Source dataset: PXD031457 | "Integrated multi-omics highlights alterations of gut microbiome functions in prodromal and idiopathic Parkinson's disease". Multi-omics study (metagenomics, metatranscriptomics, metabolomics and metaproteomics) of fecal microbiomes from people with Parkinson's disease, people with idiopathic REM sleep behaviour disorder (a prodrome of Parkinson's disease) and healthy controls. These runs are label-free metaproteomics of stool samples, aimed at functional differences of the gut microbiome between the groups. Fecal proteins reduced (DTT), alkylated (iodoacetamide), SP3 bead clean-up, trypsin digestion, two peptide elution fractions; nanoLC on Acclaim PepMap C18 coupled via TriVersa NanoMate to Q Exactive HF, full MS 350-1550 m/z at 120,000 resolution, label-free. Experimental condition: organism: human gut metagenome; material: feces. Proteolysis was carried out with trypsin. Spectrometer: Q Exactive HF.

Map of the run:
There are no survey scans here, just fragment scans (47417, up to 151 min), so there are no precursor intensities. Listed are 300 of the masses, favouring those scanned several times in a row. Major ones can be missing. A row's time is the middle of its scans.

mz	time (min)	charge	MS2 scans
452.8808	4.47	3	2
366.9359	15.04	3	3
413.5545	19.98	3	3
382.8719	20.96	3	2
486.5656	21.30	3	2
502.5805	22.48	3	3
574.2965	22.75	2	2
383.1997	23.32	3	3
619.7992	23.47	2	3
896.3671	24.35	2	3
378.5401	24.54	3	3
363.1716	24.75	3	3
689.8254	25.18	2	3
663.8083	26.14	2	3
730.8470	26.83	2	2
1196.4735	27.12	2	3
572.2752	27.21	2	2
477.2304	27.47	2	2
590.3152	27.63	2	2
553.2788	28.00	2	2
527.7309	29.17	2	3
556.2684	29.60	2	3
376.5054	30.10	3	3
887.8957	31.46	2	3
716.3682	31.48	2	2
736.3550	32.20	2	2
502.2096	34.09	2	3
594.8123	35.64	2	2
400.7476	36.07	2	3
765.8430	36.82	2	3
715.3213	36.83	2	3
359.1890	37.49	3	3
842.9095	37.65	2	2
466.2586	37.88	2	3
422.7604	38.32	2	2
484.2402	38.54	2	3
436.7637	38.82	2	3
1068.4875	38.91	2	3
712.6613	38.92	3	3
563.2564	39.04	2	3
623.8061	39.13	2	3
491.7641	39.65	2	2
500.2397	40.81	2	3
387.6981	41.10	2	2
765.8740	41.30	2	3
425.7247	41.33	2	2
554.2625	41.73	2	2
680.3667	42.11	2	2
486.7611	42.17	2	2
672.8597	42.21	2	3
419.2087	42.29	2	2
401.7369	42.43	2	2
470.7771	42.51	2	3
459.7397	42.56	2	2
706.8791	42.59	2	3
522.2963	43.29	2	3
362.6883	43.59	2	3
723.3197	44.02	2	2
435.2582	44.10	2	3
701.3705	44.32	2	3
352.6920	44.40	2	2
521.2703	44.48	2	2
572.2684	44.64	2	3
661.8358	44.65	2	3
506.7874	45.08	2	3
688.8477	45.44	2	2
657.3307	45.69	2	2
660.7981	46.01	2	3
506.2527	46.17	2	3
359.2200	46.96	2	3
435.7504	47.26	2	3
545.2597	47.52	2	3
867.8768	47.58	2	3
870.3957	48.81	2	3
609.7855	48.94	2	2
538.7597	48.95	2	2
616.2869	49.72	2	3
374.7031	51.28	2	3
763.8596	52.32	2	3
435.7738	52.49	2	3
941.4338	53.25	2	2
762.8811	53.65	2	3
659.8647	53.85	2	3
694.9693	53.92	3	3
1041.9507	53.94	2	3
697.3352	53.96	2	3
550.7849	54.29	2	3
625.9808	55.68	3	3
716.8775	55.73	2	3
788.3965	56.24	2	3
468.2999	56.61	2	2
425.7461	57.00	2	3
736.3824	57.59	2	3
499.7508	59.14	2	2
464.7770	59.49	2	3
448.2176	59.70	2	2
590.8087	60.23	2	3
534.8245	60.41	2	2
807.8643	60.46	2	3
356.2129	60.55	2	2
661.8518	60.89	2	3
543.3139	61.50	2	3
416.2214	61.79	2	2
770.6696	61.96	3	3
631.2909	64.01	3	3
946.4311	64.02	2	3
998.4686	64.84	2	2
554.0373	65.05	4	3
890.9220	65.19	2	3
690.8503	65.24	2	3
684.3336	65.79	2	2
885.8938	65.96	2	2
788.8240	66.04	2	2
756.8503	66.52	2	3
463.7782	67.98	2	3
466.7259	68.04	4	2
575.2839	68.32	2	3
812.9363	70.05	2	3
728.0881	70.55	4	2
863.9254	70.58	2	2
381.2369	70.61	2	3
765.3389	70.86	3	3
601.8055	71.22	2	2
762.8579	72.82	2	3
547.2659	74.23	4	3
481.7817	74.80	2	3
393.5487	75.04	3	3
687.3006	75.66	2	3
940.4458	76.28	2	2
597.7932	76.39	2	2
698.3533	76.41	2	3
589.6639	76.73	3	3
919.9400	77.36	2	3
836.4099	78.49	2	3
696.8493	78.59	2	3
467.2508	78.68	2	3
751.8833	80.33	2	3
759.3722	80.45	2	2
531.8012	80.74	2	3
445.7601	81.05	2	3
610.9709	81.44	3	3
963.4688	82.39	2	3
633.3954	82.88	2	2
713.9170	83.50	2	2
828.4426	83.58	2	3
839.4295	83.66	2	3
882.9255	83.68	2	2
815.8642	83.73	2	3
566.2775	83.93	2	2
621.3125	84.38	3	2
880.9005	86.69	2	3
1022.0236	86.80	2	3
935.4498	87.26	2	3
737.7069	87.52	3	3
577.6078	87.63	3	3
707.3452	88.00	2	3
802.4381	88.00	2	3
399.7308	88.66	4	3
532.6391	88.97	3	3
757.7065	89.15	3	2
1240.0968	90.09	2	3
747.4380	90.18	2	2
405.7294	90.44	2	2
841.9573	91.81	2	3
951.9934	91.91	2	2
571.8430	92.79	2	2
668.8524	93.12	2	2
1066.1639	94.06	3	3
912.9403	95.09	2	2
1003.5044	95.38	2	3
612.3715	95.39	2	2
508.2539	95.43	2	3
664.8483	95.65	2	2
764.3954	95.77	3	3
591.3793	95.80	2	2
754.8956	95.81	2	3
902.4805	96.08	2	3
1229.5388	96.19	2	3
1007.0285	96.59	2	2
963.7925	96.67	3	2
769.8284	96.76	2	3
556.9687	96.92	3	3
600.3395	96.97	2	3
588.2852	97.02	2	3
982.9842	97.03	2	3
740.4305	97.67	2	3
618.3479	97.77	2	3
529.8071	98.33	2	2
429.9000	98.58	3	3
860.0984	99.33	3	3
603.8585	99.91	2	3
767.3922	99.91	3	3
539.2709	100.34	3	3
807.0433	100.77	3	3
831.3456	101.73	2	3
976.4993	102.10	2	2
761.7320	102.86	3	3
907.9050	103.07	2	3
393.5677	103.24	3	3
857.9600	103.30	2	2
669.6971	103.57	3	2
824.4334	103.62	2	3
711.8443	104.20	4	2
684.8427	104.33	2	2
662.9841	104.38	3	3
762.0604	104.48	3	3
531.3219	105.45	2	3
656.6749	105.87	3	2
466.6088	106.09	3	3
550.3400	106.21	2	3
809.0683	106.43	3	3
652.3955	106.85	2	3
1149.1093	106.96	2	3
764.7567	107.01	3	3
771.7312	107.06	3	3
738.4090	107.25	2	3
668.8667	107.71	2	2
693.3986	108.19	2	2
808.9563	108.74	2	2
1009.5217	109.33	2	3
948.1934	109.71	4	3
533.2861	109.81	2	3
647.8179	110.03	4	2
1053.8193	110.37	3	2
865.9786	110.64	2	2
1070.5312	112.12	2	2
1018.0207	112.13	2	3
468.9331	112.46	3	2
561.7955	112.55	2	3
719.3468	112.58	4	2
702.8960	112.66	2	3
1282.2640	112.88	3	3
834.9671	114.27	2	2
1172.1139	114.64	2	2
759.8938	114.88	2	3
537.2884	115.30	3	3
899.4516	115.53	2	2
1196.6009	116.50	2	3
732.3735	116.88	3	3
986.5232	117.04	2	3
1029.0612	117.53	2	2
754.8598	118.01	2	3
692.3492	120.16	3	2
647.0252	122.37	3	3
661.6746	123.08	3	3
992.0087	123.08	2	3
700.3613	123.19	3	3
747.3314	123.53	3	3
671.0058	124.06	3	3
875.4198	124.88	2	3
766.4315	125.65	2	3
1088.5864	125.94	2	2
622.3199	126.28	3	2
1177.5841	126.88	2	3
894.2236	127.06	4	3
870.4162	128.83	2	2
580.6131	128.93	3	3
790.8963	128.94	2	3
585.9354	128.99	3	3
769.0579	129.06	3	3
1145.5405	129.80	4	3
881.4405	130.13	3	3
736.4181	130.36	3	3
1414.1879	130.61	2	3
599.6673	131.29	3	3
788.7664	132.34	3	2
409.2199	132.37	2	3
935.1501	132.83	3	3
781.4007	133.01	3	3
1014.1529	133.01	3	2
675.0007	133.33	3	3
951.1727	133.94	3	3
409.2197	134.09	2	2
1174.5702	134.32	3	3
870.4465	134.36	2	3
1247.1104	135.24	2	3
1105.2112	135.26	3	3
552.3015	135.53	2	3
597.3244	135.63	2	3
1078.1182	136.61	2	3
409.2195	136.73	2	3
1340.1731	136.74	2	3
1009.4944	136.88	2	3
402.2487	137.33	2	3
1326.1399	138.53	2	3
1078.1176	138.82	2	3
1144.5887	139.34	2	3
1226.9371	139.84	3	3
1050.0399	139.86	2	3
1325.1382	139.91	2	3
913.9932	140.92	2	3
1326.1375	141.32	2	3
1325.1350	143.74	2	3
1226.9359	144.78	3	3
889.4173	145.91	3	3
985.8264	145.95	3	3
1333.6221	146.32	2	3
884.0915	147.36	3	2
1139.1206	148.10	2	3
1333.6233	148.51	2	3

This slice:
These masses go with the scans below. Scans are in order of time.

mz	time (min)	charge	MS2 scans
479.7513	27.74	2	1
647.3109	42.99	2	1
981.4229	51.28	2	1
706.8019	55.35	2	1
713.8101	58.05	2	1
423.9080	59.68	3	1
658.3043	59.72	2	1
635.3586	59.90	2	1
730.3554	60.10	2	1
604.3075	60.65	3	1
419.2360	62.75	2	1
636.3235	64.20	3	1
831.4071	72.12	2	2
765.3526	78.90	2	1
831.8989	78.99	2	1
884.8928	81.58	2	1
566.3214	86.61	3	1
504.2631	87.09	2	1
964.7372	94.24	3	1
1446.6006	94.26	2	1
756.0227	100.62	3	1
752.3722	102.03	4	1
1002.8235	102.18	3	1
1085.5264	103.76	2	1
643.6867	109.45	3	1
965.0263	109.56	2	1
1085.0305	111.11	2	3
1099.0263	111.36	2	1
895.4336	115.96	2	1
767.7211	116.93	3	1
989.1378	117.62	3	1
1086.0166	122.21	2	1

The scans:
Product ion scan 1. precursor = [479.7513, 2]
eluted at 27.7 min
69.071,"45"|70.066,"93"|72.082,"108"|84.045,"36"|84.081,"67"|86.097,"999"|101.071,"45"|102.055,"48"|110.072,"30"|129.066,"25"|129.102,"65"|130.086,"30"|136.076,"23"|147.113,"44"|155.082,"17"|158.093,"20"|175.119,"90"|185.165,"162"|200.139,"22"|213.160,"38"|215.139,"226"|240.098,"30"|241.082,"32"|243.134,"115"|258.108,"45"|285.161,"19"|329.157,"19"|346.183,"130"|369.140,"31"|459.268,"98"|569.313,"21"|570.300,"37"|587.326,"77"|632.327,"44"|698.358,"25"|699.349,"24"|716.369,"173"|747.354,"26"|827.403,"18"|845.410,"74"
Matched peaks: 175.119 y1, 346.183 y3, 459.268 y4, 587.326 y5, 716.369 y6, 845.410 y7, 243.134 b2, 158.093 y1-NH3, 329.157 y3-NH3, 570.300 y5-NH3, 698.358 y6-H2O, 699.349 y6-NH3, 827.403 y7-H2O, 215.139 a2, 240.098 int EQ-H2O, 258.108 int EQ, 84.045 E-H2O immonium, 86.097 L/I immonium, 101.071 Q immonium, 102.055 E immonium
Hits:
* IEEQLGNR, firm

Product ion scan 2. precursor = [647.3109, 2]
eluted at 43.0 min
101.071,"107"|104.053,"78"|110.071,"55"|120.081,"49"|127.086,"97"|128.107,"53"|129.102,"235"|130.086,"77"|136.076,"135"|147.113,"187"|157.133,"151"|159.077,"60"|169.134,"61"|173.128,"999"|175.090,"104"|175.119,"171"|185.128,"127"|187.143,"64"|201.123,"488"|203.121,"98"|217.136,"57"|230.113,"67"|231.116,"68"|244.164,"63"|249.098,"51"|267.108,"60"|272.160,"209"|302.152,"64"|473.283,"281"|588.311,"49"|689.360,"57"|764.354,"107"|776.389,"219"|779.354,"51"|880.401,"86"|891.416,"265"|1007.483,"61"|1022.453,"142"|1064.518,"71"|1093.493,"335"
Matched peaks: 175.119 y1, 473.283 y4, 588.311 y5, 689.360 y6, 776.389 y7, 891.416 y8, 1022.453 y9, 1093.493 y10, 201.123 b2, 272.160 b3, 173.128 a2, 244.164 a3, 302.152 int VAM, 101.071 Q immonium, 104.053 M immonium
Hits:
* TVAMDSTDGLQR, firm

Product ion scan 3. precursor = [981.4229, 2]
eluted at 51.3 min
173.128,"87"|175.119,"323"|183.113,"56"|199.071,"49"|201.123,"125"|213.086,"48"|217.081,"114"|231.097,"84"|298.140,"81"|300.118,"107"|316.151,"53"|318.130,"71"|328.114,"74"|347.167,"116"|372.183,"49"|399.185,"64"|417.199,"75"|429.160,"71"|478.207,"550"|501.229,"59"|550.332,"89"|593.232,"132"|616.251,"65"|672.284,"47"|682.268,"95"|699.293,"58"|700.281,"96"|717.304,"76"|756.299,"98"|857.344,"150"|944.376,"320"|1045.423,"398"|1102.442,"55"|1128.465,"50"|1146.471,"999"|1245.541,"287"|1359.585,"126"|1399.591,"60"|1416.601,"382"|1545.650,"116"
Matched peaks: 175.119 y1, 347.167 y3, 478.207 y4, 593.232 y5, 756.299 y6, 857.344 y7, 944.376 y8, 1045.423 y9, 1146.471 y10, 1245.541 y11, 1359.585 y12, 1416.601 y13, 1545.650 y14, 201.123 b2, 316.151 b3, 417.199 b4, 717.304 b7, 1128.465 y10-H2O, 183.113 b2-H2O, 298.140 b3-H2O, 399.185 b4-H2O, 699.293 b7-H2O, 700.281 b7-NH3, 173.128 a2, 199.071 int TD-H2O, 213.086 int TE-H2O, 217.081 int TD, 231.097 int TE, 300.118 int TDT-H2O, 318.130 int TDT
Hits:
* VTDTEGNVTTSTYDMGDR, firm

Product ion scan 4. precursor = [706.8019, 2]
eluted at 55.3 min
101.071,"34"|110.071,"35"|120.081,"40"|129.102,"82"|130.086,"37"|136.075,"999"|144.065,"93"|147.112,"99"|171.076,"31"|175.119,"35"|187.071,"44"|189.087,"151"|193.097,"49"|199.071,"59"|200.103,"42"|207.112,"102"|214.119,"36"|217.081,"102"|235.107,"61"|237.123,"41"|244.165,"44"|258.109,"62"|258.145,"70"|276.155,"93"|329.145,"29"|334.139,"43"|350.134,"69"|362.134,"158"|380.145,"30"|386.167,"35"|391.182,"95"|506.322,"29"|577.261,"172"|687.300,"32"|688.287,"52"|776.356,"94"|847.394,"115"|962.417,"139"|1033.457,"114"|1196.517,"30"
Matched peaks: 147.112 y1, 276.155 y2, 391.182 y3, 577.261 y4, 776.356 y6, 847.394 y7, 962.417 y8, 1033.457 y9, 1196.517 y10, 217.081 b2, 380.145 b3, 129.102 y1-H2O, 130.086 y1-NH3, 258.145 y2-H2O, 688.287 y5-NH3, 199.071 b2-H2O, 362.134 b3-H2O, 189.087 a2, 187.071 int AD, 200.103 int AQ, 207.112 int YA-CO, 235.107 int YA, 258.109 int ADA, 329.145 int ADAA, 350.134 int YAD, 386.167 int DAAQ, 101.071 Q immonium, 136.075 Y immonium
Hits:
* DTYADAAQWDEK, firm

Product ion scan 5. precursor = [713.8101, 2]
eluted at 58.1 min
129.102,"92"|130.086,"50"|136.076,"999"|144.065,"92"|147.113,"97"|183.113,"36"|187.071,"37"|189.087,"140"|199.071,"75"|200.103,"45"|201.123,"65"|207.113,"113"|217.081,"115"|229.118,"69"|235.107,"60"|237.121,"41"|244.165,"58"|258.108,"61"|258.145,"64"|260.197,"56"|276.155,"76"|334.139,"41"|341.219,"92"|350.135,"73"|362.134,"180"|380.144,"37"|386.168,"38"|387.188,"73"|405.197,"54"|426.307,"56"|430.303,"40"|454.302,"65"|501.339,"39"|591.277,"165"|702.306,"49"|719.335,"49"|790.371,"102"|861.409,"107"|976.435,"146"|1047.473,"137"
Matched peaks: -
Hits: not identified

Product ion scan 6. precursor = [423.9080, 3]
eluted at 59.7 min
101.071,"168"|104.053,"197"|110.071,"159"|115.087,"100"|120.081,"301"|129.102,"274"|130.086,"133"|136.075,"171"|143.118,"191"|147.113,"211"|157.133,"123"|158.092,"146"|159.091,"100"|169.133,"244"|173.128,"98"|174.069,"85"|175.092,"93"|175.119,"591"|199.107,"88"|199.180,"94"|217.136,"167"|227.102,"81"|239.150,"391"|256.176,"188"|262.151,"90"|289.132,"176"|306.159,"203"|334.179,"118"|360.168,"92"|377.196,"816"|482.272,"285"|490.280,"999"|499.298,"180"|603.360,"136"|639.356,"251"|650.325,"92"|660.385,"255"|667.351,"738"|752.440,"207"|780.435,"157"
Matched peaks: 175.119 y1, 306.159 y2, 377.196 y3, 490.280 y4, 603.360 y5, 660.385 y6, 256.176 b2, 482.272 b4, 667.351 b6, 334.179 b6^2, 780.435 b7, 158.092 y1-NH3, 289.132 y2-NH3, 360.168 y3-NH3, 239.150 b2-NH3, 120.081 b2-NH3^2, 650.325 b6-NH3, 639.356 a6, 752.440 a7, 199.107 int PE-CO, 227.102 int PE, 101.071 Q immonium, 104.053 M immonium
Hits:
* VRPEQGLLAMR, firm

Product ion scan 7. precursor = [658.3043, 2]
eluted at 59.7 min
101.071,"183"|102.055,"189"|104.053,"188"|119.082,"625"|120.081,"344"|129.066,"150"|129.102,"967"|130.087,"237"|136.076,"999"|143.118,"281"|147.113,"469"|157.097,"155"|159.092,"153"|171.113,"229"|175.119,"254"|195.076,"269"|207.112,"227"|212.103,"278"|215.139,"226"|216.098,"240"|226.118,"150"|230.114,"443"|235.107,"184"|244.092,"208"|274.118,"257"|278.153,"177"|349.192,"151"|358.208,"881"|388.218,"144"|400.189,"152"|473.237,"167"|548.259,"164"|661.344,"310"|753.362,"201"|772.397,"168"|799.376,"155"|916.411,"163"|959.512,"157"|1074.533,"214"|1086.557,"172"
Matched peaks: 147.113 y1, 278.153 y2, 349.192 y3, 753.362 y7, 157.097 b2, 130.087 y1-NH3, 129.102 a2, 102.055 E immonium, 104.053 M immonium, 136.076 Y immonium
Hits:
* GVNEYTTAMAMK, firm

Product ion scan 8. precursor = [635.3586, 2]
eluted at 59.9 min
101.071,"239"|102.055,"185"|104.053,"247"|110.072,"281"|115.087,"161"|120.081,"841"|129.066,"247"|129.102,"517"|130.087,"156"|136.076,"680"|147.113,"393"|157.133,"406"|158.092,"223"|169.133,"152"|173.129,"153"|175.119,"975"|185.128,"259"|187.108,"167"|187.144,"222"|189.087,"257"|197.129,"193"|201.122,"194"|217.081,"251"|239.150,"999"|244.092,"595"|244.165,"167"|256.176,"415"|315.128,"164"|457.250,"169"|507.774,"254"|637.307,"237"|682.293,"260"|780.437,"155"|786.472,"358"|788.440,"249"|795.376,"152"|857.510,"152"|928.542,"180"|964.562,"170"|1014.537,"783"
Same neutral mass as scan 6, in a different charge state and at about the same time. The peaks in common include that scan's b2, b7 and y1.
Matched peaks: 175.119 y1, 788.440 y7, 1014.537 y9, 507.774 y9^2, 256.176 b2, 780.437 b7, 964.562 b9, 158.092 y1-NH3, 239.150 b2-NH3, 315.128 int EQG, 101.071 Q immonium, 102.055 E immonium, 104.053 M immonium
Hits:
* VRPEQGLLAMR, firm

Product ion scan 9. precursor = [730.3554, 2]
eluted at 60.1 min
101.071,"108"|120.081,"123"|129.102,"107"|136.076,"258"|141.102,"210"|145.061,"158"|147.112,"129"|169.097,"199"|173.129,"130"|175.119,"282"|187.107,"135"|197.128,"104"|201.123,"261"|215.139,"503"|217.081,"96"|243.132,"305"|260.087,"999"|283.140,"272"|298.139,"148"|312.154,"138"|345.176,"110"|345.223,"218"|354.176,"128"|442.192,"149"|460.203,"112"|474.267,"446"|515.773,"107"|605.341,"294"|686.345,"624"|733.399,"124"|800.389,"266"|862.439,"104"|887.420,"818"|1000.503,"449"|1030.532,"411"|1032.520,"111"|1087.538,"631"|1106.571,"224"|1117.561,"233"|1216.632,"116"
Matched peaks: 175.119 y1, 345.223 y3, 474.267 y4, 686.345 y6, 800.389 y7, 887.420 y8, 1000.503 y9, 1087.538 y10, 145.061 b2, 260.087 b3, 460.203 b5, 442.192 b5-H2O, 173.129 int LS-CO, 201.123 int LS
Hits:
* SGDLSLSNPDEGIR, firm

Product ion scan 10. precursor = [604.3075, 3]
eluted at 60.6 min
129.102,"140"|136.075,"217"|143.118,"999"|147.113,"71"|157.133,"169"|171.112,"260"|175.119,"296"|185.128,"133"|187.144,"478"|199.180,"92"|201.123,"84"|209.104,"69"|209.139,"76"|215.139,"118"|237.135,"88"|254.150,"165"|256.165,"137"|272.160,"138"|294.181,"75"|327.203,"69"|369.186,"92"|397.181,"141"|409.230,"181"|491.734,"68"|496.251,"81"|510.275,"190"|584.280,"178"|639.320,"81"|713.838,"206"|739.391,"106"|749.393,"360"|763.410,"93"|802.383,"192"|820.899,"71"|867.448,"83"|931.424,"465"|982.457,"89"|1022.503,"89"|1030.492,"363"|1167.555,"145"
Matched peaks: 175.119 y1, 409.230 y3, 510.275 y4, 639.320 y5, 802.383 y6, 931.424 y7, 1030.492 y8, 1167.555 y9, 584.280 y9^2, 713.838 y12^2, 820.899 y14^2, 171.112 b2, 272.160 b3, 254.150 b3-H2O, 763.410 b8-H2O, 143.118 a2, 187.144 int IT-CO, 201.123 int IS, 209.104 int AH, 209.139 int HV-CO, 215.139 int IT, 237.135 int HV, 397.181 int STAH, 136.075 Y immonium
Hits:
* GITISTAHVEYETPHR, firm

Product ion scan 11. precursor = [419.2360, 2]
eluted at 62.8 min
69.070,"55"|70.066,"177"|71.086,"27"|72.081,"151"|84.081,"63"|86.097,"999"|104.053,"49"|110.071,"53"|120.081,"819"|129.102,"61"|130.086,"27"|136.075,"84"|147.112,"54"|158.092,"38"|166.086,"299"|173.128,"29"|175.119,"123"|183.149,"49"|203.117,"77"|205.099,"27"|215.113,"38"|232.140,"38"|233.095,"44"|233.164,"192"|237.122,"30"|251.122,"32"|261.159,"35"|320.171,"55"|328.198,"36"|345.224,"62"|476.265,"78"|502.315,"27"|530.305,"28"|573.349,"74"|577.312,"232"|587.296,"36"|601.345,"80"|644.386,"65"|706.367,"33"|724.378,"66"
Matched peaks: 175.119 y1, 232.140 y2, 345.224 y3, 476.265 y4, 577.312 y5, 724.378 y6, 261.159 b2, 158.092 y1-NH3, 215.113 y2-NH3, 328.198 y3-NH3, 706.367 y6-H2O, 233.164 a2, 205.099 int TM-CO, 233.095 int TM, 86.097 L/I immonium, 104.053 M immonium, 120.081 F immonium
Hits:
* IFTMIGR, firm

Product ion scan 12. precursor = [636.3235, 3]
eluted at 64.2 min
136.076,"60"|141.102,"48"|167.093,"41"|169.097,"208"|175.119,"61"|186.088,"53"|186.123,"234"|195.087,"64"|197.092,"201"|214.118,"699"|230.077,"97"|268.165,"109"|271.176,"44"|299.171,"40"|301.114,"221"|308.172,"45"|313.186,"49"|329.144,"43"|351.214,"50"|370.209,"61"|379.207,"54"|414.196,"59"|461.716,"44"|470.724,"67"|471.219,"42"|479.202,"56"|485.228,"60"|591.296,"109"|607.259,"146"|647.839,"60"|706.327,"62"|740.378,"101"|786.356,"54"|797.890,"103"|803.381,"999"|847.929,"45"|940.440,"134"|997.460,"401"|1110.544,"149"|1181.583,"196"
Matched peaks: 175.119 y1, 479.202 y4, 607.259 y6, 706.327 y7, 803.381 y8, 940.440 y9, 470.724 y9^2, 997.460 y10, 1110.544 y11, 1181.583 y12, 591.296 y12^2, 647.839 y13^2, 740.378 y16^2, 797.890 y17^2, 214.118 b2, 313.186 b3, 786.356 y8-NH3, 461.716 y9-H2O^2, 197.092 b2-NH3, 186.123 a2, 167.093 int GH-CO, 186.088 int GGA, 195.087 int GH, 230.077 int N(+0.98)GG, 299.171 int GGAI, 301.114 int N(+0.98)GGA, 308.172 int LGH, 329.144 int NVN(+0.98), 379.207 int ALGH
Hits:
* VNVN(+0.98)GGAIALGHPVGASGC(+57.02)R, firm

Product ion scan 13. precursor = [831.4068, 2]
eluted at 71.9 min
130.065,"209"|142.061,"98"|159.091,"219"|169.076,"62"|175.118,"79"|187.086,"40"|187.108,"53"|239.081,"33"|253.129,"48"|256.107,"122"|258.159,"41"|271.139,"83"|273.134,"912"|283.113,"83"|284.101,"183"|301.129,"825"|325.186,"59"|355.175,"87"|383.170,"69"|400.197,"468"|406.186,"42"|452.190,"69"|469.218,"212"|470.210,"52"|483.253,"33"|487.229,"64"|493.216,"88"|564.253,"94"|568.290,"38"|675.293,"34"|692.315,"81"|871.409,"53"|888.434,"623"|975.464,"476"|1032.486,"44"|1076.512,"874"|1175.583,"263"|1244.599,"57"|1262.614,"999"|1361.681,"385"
Matched peaks: 175.118 y1, 406.186 y3, 493.216 y4, 564.253 y5, 692.315 y6, 888.434 y8, 975.464 y9, 1076.512 y10, 1175.583 y11, 1262.614 y12, 1361.681 y13, 301.129 b2, 400.197 b3, 487.229 b4, 675.293 y6-NH3, 871.409 y8-NH3, 1244.599 y12-H2O, 284.101 b2-NH3, 383.170 b3-NH3, 469.218 b4-H2O, 568.290 b5-H2O, 273.134 a2, 187.108 int VS, 325.186 int PVQ, 483.253 int PVQAS, 159.091 W immonium
Hits:
* NWVSVTSPVQASAC(+57.02)R, firm

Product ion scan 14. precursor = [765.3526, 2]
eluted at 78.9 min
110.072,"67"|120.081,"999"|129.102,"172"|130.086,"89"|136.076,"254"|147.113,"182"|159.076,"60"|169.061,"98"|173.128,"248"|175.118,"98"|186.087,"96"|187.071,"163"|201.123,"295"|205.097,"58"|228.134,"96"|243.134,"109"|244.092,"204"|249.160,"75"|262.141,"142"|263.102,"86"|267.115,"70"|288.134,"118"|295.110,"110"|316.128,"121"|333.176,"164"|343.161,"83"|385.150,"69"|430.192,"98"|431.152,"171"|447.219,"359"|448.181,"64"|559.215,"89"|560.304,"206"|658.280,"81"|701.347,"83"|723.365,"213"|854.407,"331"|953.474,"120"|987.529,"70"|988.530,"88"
Matched peaks: 147.113 y1, 262.141 y2, 333.176 y3, 447.219 y4, 560.304 y5, 723.365 y6, 854.407 y7, 953.474 y8, 187.071 b2, 129.102 y1-H2O, 130.086 y1-NH3, 430.192 y4-NH3, 169.061 b2-H2O, 316.128 b3-H2O, 431.152 b4-H2O, 559.215 b5-H2O, 658.280 b6-H2O, 159.076 a2, 186.087 int NA, 205.097 int GF, 228.134 int QV, 244.092 int DQ, 263.102 int FD, 267.115 int MY-CO, 295.110 int MY, 343.161 int DQV, 448.181 int GFDQ, 120.081 F immonium, 136.076 Y immonium
Hits:
* EGFDQVMYINADK, firm

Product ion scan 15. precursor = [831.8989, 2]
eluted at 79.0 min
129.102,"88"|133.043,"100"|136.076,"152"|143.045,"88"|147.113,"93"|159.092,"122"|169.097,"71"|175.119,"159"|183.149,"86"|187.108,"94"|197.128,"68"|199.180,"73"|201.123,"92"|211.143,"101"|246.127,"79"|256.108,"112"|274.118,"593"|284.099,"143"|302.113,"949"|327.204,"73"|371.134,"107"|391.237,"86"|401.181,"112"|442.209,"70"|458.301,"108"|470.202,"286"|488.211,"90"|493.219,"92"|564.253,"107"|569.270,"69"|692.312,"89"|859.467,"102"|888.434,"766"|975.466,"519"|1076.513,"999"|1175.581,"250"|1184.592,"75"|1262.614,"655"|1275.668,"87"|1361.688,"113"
Relative to scan 13, the neutral mass is about 0.98 Da heavier. The peaks in common include scan 13's y5, y6, y8, y9, y10, y11, y12 and y13. Moved by the same mass: scan 13's b2 to 302.113, b3 to 401.181, b4 to 488.211.
Matched peaks: 175.119 y1, 493.219 y4, 564.253 y5, 692.312 y6, 888.434 y8, 975.466 y9, 1076.513 y10, 1175.581 y11, 1262.614 y12, 1361.688 y13, 302.113 b2, 401.181 b3, 488.211 b4, 470.202 b4-H2O, 569.270 b5-H2O, 274.118 a2, 169.097 int VS-H2O, 187.108 int VS, 197.128 int PV, 201.123 int VT, 133.043 C(cam) immonium, 159.092 W immonium
Hits:
* N(+0.98)WVSVTSPVQASAC(+57.02)R, firm

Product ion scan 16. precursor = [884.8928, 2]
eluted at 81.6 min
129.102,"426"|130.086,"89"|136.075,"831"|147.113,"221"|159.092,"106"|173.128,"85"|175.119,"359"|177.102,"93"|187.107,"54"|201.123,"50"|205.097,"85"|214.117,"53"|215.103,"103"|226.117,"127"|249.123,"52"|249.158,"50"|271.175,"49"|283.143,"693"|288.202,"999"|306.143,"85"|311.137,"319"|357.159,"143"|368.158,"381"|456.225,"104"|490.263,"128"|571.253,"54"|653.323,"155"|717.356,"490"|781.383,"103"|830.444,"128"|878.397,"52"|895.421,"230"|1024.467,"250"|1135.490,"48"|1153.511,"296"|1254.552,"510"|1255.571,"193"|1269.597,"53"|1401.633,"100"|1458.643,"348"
Matched peaks: 175.119 y1, 288.202 y2, 490.263 y4, 653.323 y5, 781.383 y6, 895.421 y7, 1024.467 y8, 1153.511 y9, 1254.552 y10, 1401.633 y11, 1458.643 y12, 311.137 b2, 368.158 b3, 271.175 y2-NH3, 878.397 y7-NH3, 1135.490 y9-H2O, 283.143 a2, 177.102 int GF-CO, 205.097 int GF, 249.123 int FT, 306.143 int GFT, 136.075 Y immonium
Hits:
* FYGFTEENQYSDLR, firm

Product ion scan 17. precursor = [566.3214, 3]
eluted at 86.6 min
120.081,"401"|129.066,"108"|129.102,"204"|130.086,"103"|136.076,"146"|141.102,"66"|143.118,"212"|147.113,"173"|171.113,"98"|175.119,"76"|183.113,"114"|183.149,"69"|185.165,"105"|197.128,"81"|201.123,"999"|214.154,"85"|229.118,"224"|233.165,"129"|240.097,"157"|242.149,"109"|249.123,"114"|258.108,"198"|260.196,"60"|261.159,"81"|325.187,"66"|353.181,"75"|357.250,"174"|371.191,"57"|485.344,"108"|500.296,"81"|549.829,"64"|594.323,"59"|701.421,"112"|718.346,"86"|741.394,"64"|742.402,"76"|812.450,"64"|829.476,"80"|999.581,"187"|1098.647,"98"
Matched peaks: 147.113 y1, 260.196 y2, 357.250 y3, 485.344 y4, 701.421 y6, 829.476 y7, 999.581 y9, 500.296 y9^2, 1098.647 y10, 549.829 y10^2, 229.118 b2, 129.102 y1-H2O, 130.086 y1-NH3, 812.450 y7-NH3, 201.123 a2, 143.118 int GL-CO, 171.113 int GL, 214.154 int QI-CO, 240.097 int EQ-H2O, 242.149 int QI, 258.108 int EQ, 353.181 int LEQ-H2O, 371.191 int LEQ
Hits:
* DLEQIVGLQTDKPLK, firm

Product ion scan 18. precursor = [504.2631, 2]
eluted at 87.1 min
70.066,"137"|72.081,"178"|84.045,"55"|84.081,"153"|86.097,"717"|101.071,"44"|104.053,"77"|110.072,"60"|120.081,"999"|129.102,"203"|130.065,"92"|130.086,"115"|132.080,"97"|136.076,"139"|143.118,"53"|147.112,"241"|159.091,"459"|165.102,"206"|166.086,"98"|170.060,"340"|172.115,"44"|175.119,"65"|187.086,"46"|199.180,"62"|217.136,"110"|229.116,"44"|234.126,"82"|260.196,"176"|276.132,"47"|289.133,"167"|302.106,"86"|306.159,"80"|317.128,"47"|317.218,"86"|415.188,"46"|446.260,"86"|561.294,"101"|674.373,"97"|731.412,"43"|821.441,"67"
Matched peaks: 147.112 y1, 260.196 y2, 317.218 y3, 446.260 y4, 561.294 y5, 674.373 y6, 821.441 y7, 129.102 y1-H2O, 130.086 y1-NH3, 306.159 a2, 229.116 int LD, 84.045 E-H2O immonium, 84.081 K-NH3 immonium, 86.097 L/I immonium, 120.081 F immonium, 159.091 W immonium
Hits:
* WFLDEGLK, firm

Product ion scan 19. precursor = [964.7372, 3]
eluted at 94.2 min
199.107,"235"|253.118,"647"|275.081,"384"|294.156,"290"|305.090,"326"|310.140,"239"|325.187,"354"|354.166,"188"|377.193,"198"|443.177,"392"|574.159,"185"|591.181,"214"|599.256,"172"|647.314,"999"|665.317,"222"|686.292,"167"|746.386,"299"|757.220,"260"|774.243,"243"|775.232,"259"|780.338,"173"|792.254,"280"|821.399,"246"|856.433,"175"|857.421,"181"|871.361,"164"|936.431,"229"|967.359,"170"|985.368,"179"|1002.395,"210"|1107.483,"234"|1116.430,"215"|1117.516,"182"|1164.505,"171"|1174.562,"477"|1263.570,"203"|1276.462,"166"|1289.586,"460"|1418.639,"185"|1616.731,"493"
Matched peaks: 253.118 y2, 354.166 y3, 647.314 y6, 746.386 y7, 1174.562 y11, 1289.586 y12, 1418.639 y13, 1616.731 y15, 305.090 b3, 591.181 b6, 792.254 b9, 1002.395 b11, 1116.430 b12, 1276.462 b13, 856.433 y8-H2O, 857.421 y8-NH3, 574.159 b6-NH3, 774.243 b9-H2O, 775.232 b9-NH3, 985.368 b11-NH3, 199.107 int PT, 275.081 int C(+57.02)N, 294.156 int VHG, 325.187 int PLN, 443.177 int PTED
Hits:
* SGC(+57.02)NGDSGGPLNC(+57.02)PTEDGGWQVHGVTSF, good

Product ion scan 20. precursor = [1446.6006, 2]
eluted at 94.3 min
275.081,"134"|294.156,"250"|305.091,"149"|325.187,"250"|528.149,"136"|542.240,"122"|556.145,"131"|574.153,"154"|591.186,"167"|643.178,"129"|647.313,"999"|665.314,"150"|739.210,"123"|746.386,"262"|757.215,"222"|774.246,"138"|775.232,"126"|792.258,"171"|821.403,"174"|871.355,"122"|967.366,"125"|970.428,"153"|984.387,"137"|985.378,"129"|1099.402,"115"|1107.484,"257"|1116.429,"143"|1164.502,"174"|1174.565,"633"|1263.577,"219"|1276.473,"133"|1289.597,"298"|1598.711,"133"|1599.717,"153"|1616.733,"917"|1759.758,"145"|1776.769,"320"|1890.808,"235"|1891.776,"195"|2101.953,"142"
The same neutral mass as scan 19, at another charge and at about the same time. Shared peaks include scan 19's b9, b12, b13, y6, y7, y11, y12 and y15.
Matched peaks: 647.313 y6, 746.386 y7, 1174.565 y11, 1289.597 y12, 1616.733 y15, 1776.769 y16, 1890.808 y17, 305.091 b3, 591.186 b6, 792.258 b9, 1116.429 b12, 1276.473 b13, 1598.711 y15-H2O, 1599.717 y15-NH3, 1759.758 y16-NH3, 574.153 b6-NH3, 774.246 b9-H2O, 775.232 b9-NH3, 984.387 b11-H2O, 985.378 b11-NH3, 1099.402 b12-NH3, 275.081 int C(+57.02)N, 294.156 int VHG, 325.187 int PLN
Hits:
* SGC(+57.02)NGDSGGPLNC(+57.02)PTEDGGWQVHGVTSF, good

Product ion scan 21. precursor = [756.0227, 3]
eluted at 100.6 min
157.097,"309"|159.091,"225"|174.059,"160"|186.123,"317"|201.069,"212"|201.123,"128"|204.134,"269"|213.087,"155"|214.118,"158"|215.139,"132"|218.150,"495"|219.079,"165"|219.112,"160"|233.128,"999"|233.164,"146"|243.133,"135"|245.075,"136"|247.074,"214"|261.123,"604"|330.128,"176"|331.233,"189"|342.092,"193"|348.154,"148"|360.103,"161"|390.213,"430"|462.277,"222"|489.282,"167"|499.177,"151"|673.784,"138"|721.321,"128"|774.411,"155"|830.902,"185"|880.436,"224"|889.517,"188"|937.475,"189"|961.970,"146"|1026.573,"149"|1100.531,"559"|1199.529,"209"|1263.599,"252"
Matched peaks: 218.150 y2, 331.233 y3, 462.277 y4, 889.517 y9, 1026.573 y10, 830.902 y15^2, 880.436 y16^2, 961.970 y17^2, 247.074 b2, 201.123 y2-NH3, 219.079 a2
Hits:
* MDPYVDEFQDHGASLVMIAK, good
Looks chimeric with: GVEDDVFIKYPNDGDIVWGK, charge 3, m/z 756.04; its peaks: 157.097 b2, 204.134 y2, 390.213 y3, 489.282 y4, 774.411 y7, 1100.531 y10, 1263.599 y11

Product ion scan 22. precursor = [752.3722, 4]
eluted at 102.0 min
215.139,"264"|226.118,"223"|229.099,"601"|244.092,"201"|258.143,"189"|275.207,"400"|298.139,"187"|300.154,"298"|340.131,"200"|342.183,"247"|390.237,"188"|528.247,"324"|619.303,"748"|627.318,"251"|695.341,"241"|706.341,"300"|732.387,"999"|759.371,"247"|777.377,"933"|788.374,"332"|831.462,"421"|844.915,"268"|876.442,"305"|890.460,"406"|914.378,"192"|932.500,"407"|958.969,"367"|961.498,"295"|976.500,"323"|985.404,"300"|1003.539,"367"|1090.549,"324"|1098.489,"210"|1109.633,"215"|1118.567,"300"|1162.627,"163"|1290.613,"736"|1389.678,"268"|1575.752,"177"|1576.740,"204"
Matched peaks: 275.207 y2, 390.237 y3, 619.303 y5, 732.387 y6, 831.462 y7, 932.500 y8, 1003.539 y9, 1118.567 y10, 1290.613 y12, 1389.678 y13, 695.341 y13^2, 1575.752 y15, 788.374 y15^2, 844.915 y16^2, 958.969 y18^2, 706.341 b6, 777.377 b7, 890.460 b8, 961.498 b9, 1090.549 b10, 226.118 b2-H2O, 759.371 b7-H2O, 229.099 int PM, 258.143 int SVA, 298.139 int AEP, 300.154 int LGE, 342.183 int PML, 528.247 int PMLGE, 627.318 int PMLGEV
Hits:
* DKFESVAIAEPMLGEVGDDATVINDDKK, firm

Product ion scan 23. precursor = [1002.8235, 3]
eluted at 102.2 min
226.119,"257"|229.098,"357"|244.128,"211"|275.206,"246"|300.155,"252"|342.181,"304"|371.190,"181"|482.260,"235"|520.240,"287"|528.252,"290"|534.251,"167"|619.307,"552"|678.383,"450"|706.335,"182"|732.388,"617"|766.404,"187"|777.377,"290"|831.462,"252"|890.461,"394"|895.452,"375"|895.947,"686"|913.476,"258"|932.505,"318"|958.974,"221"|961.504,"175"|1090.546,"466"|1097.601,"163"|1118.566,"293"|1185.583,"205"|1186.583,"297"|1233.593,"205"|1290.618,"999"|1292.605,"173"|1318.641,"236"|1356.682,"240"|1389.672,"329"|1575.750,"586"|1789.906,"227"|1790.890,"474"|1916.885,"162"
Same neutral mass as scan 22, at another charge and at about the same time. Shared peaks include scan 22's y6, y7, y8, y10, y12, y13, y15 and y18^2.
Matched peaks: 275.206 y2, 619.307 y5, 732.388 y6, 831.462 y7, 932.505 y8, 1118.566 y10, 1233.593 y11, 1290.618 y12, 1389.672 y13, 1575.750 y15, 958.974 y18^2, 244.128 b2, 520.240 b4, 706.335 b6, 777.377 b7, 890.461 b8, 961.504 b9, 1090.546 b10, 1318.641 b12, 226.119 b2-H2O, 1185.583 b23-H2O^2, 229.098 int PM, 300.155 int LGE, 528.252 int PMLGE
Hits:
* DKFESVAIAEPMLGEVGDDATVINDDKK, firm

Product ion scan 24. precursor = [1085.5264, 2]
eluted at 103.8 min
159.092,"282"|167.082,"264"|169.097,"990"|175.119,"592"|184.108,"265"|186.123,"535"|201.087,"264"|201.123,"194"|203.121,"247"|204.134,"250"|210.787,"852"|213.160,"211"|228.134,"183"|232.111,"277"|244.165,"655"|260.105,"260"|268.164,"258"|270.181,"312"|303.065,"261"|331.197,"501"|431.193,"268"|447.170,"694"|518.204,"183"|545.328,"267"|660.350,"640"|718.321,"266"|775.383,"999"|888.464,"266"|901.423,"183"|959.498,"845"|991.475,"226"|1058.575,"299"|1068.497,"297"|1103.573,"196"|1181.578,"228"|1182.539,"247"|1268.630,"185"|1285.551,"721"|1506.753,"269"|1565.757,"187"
Matched peaks: 244.165 y2, 331.197 y3, 545.328 y5, 660.350 y6, 775.383 y7, 888.464 y8, 959.498 y9, 1058.575 y10, 1506.753 y14, 260.105 b2, 447.170 b4-NH3, 518.204 b5-NH3, 232.111 a2, 201.087 int AE, 270.181 int VVA
Hits:
* QMFGAEGYEVVAIN(+0.98)DLTSPK, firm

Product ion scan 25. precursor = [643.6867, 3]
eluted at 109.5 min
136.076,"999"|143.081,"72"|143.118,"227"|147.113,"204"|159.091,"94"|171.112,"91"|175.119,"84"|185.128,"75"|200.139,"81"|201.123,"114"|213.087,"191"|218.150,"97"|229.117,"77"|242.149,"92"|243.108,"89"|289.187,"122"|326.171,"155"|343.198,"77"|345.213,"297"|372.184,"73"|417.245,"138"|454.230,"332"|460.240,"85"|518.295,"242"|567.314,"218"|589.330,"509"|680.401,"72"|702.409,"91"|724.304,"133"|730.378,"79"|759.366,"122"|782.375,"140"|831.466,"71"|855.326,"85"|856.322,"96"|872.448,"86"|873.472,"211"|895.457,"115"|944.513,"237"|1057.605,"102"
Matched peaks: 147.113 y1, 218.150 y2, 289.187 y3, 417.245 y5, 518.295 y6, 589.330 y7, 702.409 y8, 873.472 y10, 944.513 y11, 1057.605 y12, 143.081 b2, 759.366 b7, 872.448 b8, 200.139 y2-H2O, 201.123 y2-NH3, 343.198 y4-NH3, 185.128 int IA, 213.087 int PD, 229.117 int DL, 242.149 int LQ, 243.108 int AGN, 326.171 int PDL, 454.230 int PDLQ, 567.314 int PDLQI, 680.401 int PDLQII, 136.076 Y immonium
Hits:
* AAYPDLQIIAGNIATGAAAK, firm

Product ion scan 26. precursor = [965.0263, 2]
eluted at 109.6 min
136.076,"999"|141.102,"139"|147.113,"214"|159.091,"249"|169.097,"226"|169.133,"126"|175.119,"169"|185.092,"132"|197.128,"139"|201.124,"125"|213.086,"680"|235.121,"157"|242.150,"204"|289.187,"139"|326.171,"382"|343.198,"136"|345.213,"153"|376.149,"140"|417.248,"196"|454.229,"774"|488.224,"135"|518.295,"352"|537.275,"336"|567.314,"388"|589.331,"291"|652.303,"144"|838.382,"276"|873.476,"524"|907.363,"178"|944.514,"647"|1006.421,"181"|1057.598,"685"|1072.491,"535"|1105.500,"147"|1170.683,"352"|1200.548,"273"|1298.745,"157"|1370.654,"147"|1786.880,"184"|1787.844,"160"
The same neutral mass as scan 25, at another charge and at about the same time. Recurring here: that scan's y1, y3, y5, y6, y7, y10, y11 and y12.
Matched peaks: 147.113 y1, 289.187 y3, 417.248 y5, 518.295 y6, 589.331 y7, 873.476 y10, 944.514 y11, 1057.598 y12, 1170.683 y13, 1298.745 y14, 201.124 y2-NH3, 343.198 y4-NH3, 185.092 int PD-CO, 213.086 int PD, 242.150 int LQ, 326.171 int PDL, 376.149 int YPD, 454.229 int PDLQ, 567.314 int PDLQI, 136.076 Y immonium
Hits:
* AAYPDLQIIAGNIATGAAAK, firm

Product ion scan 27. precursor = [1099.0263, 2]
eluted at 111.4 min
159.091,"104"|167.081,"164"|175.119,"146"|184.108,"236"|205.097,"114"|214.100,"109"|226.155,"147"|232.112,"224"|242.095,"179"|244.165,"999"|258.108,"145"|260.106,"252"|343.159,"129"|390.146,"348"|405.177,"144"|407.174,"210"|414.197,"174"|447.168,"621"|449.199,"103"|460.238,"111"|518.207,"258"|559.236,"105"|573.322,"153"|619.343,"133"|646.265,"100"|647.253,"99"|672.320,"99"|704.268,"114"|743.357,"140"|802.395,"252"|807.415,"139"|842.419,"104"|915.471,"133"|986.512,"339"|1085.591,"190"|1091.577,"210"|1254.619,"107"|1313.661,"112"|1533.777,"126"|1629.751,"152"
Against scan 24, the neutral mass is about 27.00 Da heavier. The peaks in common include that scan's b2 and y2. Shifted by that mass: scan 24's y7 to 802.395, y8 to 915.471, y9 to 986.512, y10 to 1085.591, y14 to 1533.777.
Matched peaks: 244.165 y2, 460.238 y4, 573.322 y5, 802.395 y7, 915.471 y8, 986.512 y9, 1085.591 y10, 1533.777 y14, 260.106 b2, 407.174 b3, 226.155 y2-H2O, 242.095 b2-H2O, 390.146 b3-NH3, 447.168 b4-NH3, 518.207 b5-NH3, 646.265 b6-H2O, 647.253 b6-NH3, 704.268 b7-NH3, 232.112 a2, 205.097 int FG, 258.108 int GAE, 343.159 int IND, 405.177 int FGAE, 414.197 int AIND, 449.199 int GYEV
Hits:
* QMFGAEGYEVVAINDLTS(+27.99)PK, tentative
* QMFGAEGYEVVAINDLT(+27.99)SPK, speculative

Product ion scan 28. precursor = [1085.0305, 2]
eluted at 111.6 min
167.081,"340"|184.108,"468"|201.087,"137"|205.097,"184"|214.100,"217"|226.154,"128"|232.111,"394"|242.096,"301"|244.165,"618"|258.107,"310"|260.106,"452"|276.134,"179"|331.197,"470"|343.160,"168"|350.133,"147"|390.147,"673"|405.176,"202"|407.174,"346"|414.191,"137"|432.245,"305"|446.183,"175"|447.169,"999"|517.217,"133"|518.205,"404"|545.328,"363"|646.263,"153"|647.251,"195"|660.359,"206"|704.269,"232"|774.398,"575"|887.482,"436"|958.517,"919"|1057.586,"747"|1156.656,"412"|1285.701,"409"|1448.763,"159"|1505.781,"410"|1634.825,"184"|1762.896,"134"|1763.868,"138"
Compared with scan 24, the neutral mass is about 0.99 Da lighter. Recurring here: that scan's b2, y2, y3, y5 and y6. Shifted by that mass: that scan's y7 to 774.398, y8 to 887.482, y9 to 958.517, y10 to 1057.586, y14 to 1505.781.
Matched peaks: 244.165 y2, 331.197 y3, 432.245 y4, 545.328 y5, 660.359 y6, 774.398 y7, 887.482 y8, 958.517 y9, 1057.586 y10, 1156.656 y11, 1285.701 y12, 1448.763 y13, 1505.781 y14, 1634.825 y15, 1762.896 y17, 260.106 b2, 407.174 b3, 226.154 y2-H2O, 242.096 b2-H2O, 390.147 b3-NH3, 446.183 b4-H2O, 447.169 b4-NH3, 517.217 b5-H2O, 518.205 b5-NH3, 646.263 b6-H2O, 647.251 b6-NH3, 704.269 b7-NH3, 232.111 a2, 201.087 int AE, 205.097 int FG, 258.107 int GAE, 276.134 int FGA, 343.160 int IND, 350.133 int EGY, 405.176 int FGAE
Hits:
* QMFGAEGYEVVAINDLTSPK, firm

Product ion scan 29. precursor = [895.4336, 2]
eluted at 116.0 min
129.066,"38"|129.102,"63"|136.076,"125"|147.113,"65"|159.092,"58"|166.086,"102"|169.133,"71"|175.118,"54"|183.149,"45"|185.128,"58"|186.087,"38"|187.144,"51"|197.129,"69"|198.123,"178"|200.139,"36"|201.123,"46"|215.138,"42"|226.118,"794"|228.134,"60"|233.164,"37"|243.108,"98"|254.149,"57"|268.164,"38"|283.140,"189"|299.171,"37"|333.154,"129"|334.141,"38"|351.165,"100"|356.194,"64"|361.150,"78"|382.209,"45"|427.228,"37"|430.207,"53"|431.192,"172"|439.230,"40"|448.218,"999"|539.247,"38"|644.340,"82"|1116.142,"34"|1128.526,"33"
Matched peaks: -
Hits: no peptide assigned

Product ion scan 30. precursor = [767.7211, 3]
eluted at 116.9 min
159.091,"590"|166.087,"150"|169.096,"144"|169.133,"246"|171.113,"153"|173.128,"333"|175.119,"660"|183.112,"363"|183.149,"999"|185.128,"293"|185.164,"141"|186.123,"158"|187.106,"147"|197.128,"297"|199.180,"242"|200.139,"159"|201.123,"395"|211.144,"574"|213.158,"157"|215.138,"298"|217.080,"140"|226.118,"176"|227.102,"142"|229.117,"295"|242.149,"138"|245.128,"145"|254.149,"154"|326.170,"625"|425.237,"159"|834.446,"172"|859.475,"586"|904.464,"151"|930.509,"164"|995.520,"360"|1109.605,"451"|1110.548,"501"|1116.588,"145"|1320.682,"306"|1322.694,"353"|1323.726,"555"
Matched peaks: -
Hits: no peptide assigned

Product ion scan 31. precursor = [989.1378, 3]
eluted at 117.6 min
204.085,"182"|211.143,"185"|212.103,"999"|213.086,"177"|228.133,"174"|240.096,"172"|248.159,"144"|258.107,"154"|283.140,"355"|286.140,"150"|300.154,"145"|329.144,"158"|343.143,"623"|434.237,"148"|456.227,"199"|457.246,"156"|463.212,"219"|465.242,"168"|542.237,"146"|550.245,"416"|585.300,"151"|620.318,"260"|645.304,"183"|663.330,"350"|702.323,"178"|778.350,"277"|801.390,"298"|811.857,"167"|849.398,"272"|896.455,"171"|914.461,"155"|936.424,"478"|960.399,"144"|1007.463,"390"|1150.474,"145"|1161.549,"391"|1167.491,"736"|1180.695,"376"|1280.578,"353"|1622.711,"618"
Matched peaks: 463.212 y4, 550.245 y5, 663.330 y6, 778.350 y7, 849.398 y8, 936.424 y9, 1007.463 y10, 1167.491 y11, 1280.578 y12, 1622.711 y15, 811.857 y15^2, 645.304 b7, 702.323 b8, 801.390 b9, 1150.474 y11-NH3, 212.103 b3-H2O, 283.140 b4-H2O, 896.455 b10-H2O, 228.133 int QV, 240.096 int EQ-H2O, 258.107 int EQ, 300.154 int ADL, 329.144 int AEQ, 343.143 int PNM, 456.227 int PNMI
Hits:
* AASAAC(+57.02)LGVLAEQVPNMIC(+57.02)ASADLSNSDK selected as M+2, firm

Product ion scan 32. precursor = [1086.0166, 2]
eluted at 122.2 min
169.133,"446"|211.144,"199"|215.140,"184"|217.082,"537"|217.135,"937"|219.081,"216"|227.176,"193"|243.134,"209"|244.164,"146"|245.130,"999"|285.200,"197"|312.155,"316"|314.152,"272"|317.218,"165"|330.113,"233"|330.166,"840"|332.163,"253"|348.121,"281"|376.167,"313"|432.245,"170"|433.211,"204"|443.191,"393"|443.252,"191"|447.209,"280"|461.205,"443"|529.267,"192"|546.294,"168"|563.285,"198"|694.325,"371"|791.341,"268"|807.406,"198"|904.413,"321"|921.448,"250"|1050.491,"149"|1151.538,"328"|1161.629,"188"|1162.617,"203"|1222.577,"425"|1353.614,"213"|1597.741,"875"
Matched peaks: -
Hits: no confident match

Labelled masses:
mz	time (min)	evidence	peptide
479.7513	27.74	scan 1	IEEQLGNR
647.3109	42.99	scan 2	TVAMDSTDGLQR
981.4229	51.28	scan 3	VTDTEGNVTTSTYDMGDR
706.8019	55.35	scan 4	DTYADAAQWDEK
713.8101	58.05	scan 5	no label
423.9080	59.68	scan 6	VRPEQGLLAMR
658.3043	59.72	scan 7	GVNEYTTAMAMK
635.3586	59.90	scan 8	VRPEQGLLAMR
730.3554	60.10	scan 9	SGDLSLSNPDEGIR
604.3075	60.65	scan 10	GITISTAHVEYETPHR
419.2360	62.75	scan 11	IFTMIGR
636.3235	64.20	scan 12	VNVN(+0.98)GGAIALGHPVGASGC(+57.02)R
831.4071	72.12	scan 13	NWVSVTSPVQASAC(+57.02)R
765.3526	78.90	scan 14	EGFDQVMYINADK
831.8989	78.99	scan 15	N(+0.98)WVSVTSPVQASAC(+57.02)R
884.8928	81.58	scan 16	FYGFTEENQYSDLR
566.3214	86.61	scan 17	DLEQIVGLQTDKPLK
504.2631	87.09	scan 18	WFLDEGLK
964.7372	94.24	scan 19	SGC(+57.02)NGDSGGPLNC(+57.02)PTEDGGWQVHGVTSF
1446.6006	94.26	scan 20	SGC(+57.02)NGDSGGPLNC(+57.02)PTEDGGWQVHGVTSF
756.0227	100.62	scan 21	MDPYVDEFQDHGASLVMIAK
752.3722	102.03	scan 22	DKFESVAIAEPMLGEVGDDATVINDDKK
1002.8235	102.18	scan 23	DKFESVAIAEPMLGEVGDDATVINDDKK
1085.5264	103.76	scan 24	QMFGAEGYEVVAIN(+0.98)DLTSPK
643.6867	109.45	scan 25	AAYPDLQIIAGNIATGAAAK
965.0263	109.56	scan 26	AAYPDLQIIAGNIATGAAAK
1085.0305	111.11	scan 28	QMFGAEGYEVVAINDLTSPK
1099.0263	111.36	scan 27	QMFGAEGYEVVAINDLTS(+27.99)PK (site uncertain)
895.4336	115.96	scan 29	no label
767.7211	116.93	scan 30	no label
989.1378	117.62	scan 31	AASAAC(+57.02)LGVLAEQVPNMIC(+57.02)ASADLSNSDK selected as M+2
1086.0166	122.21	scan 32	no label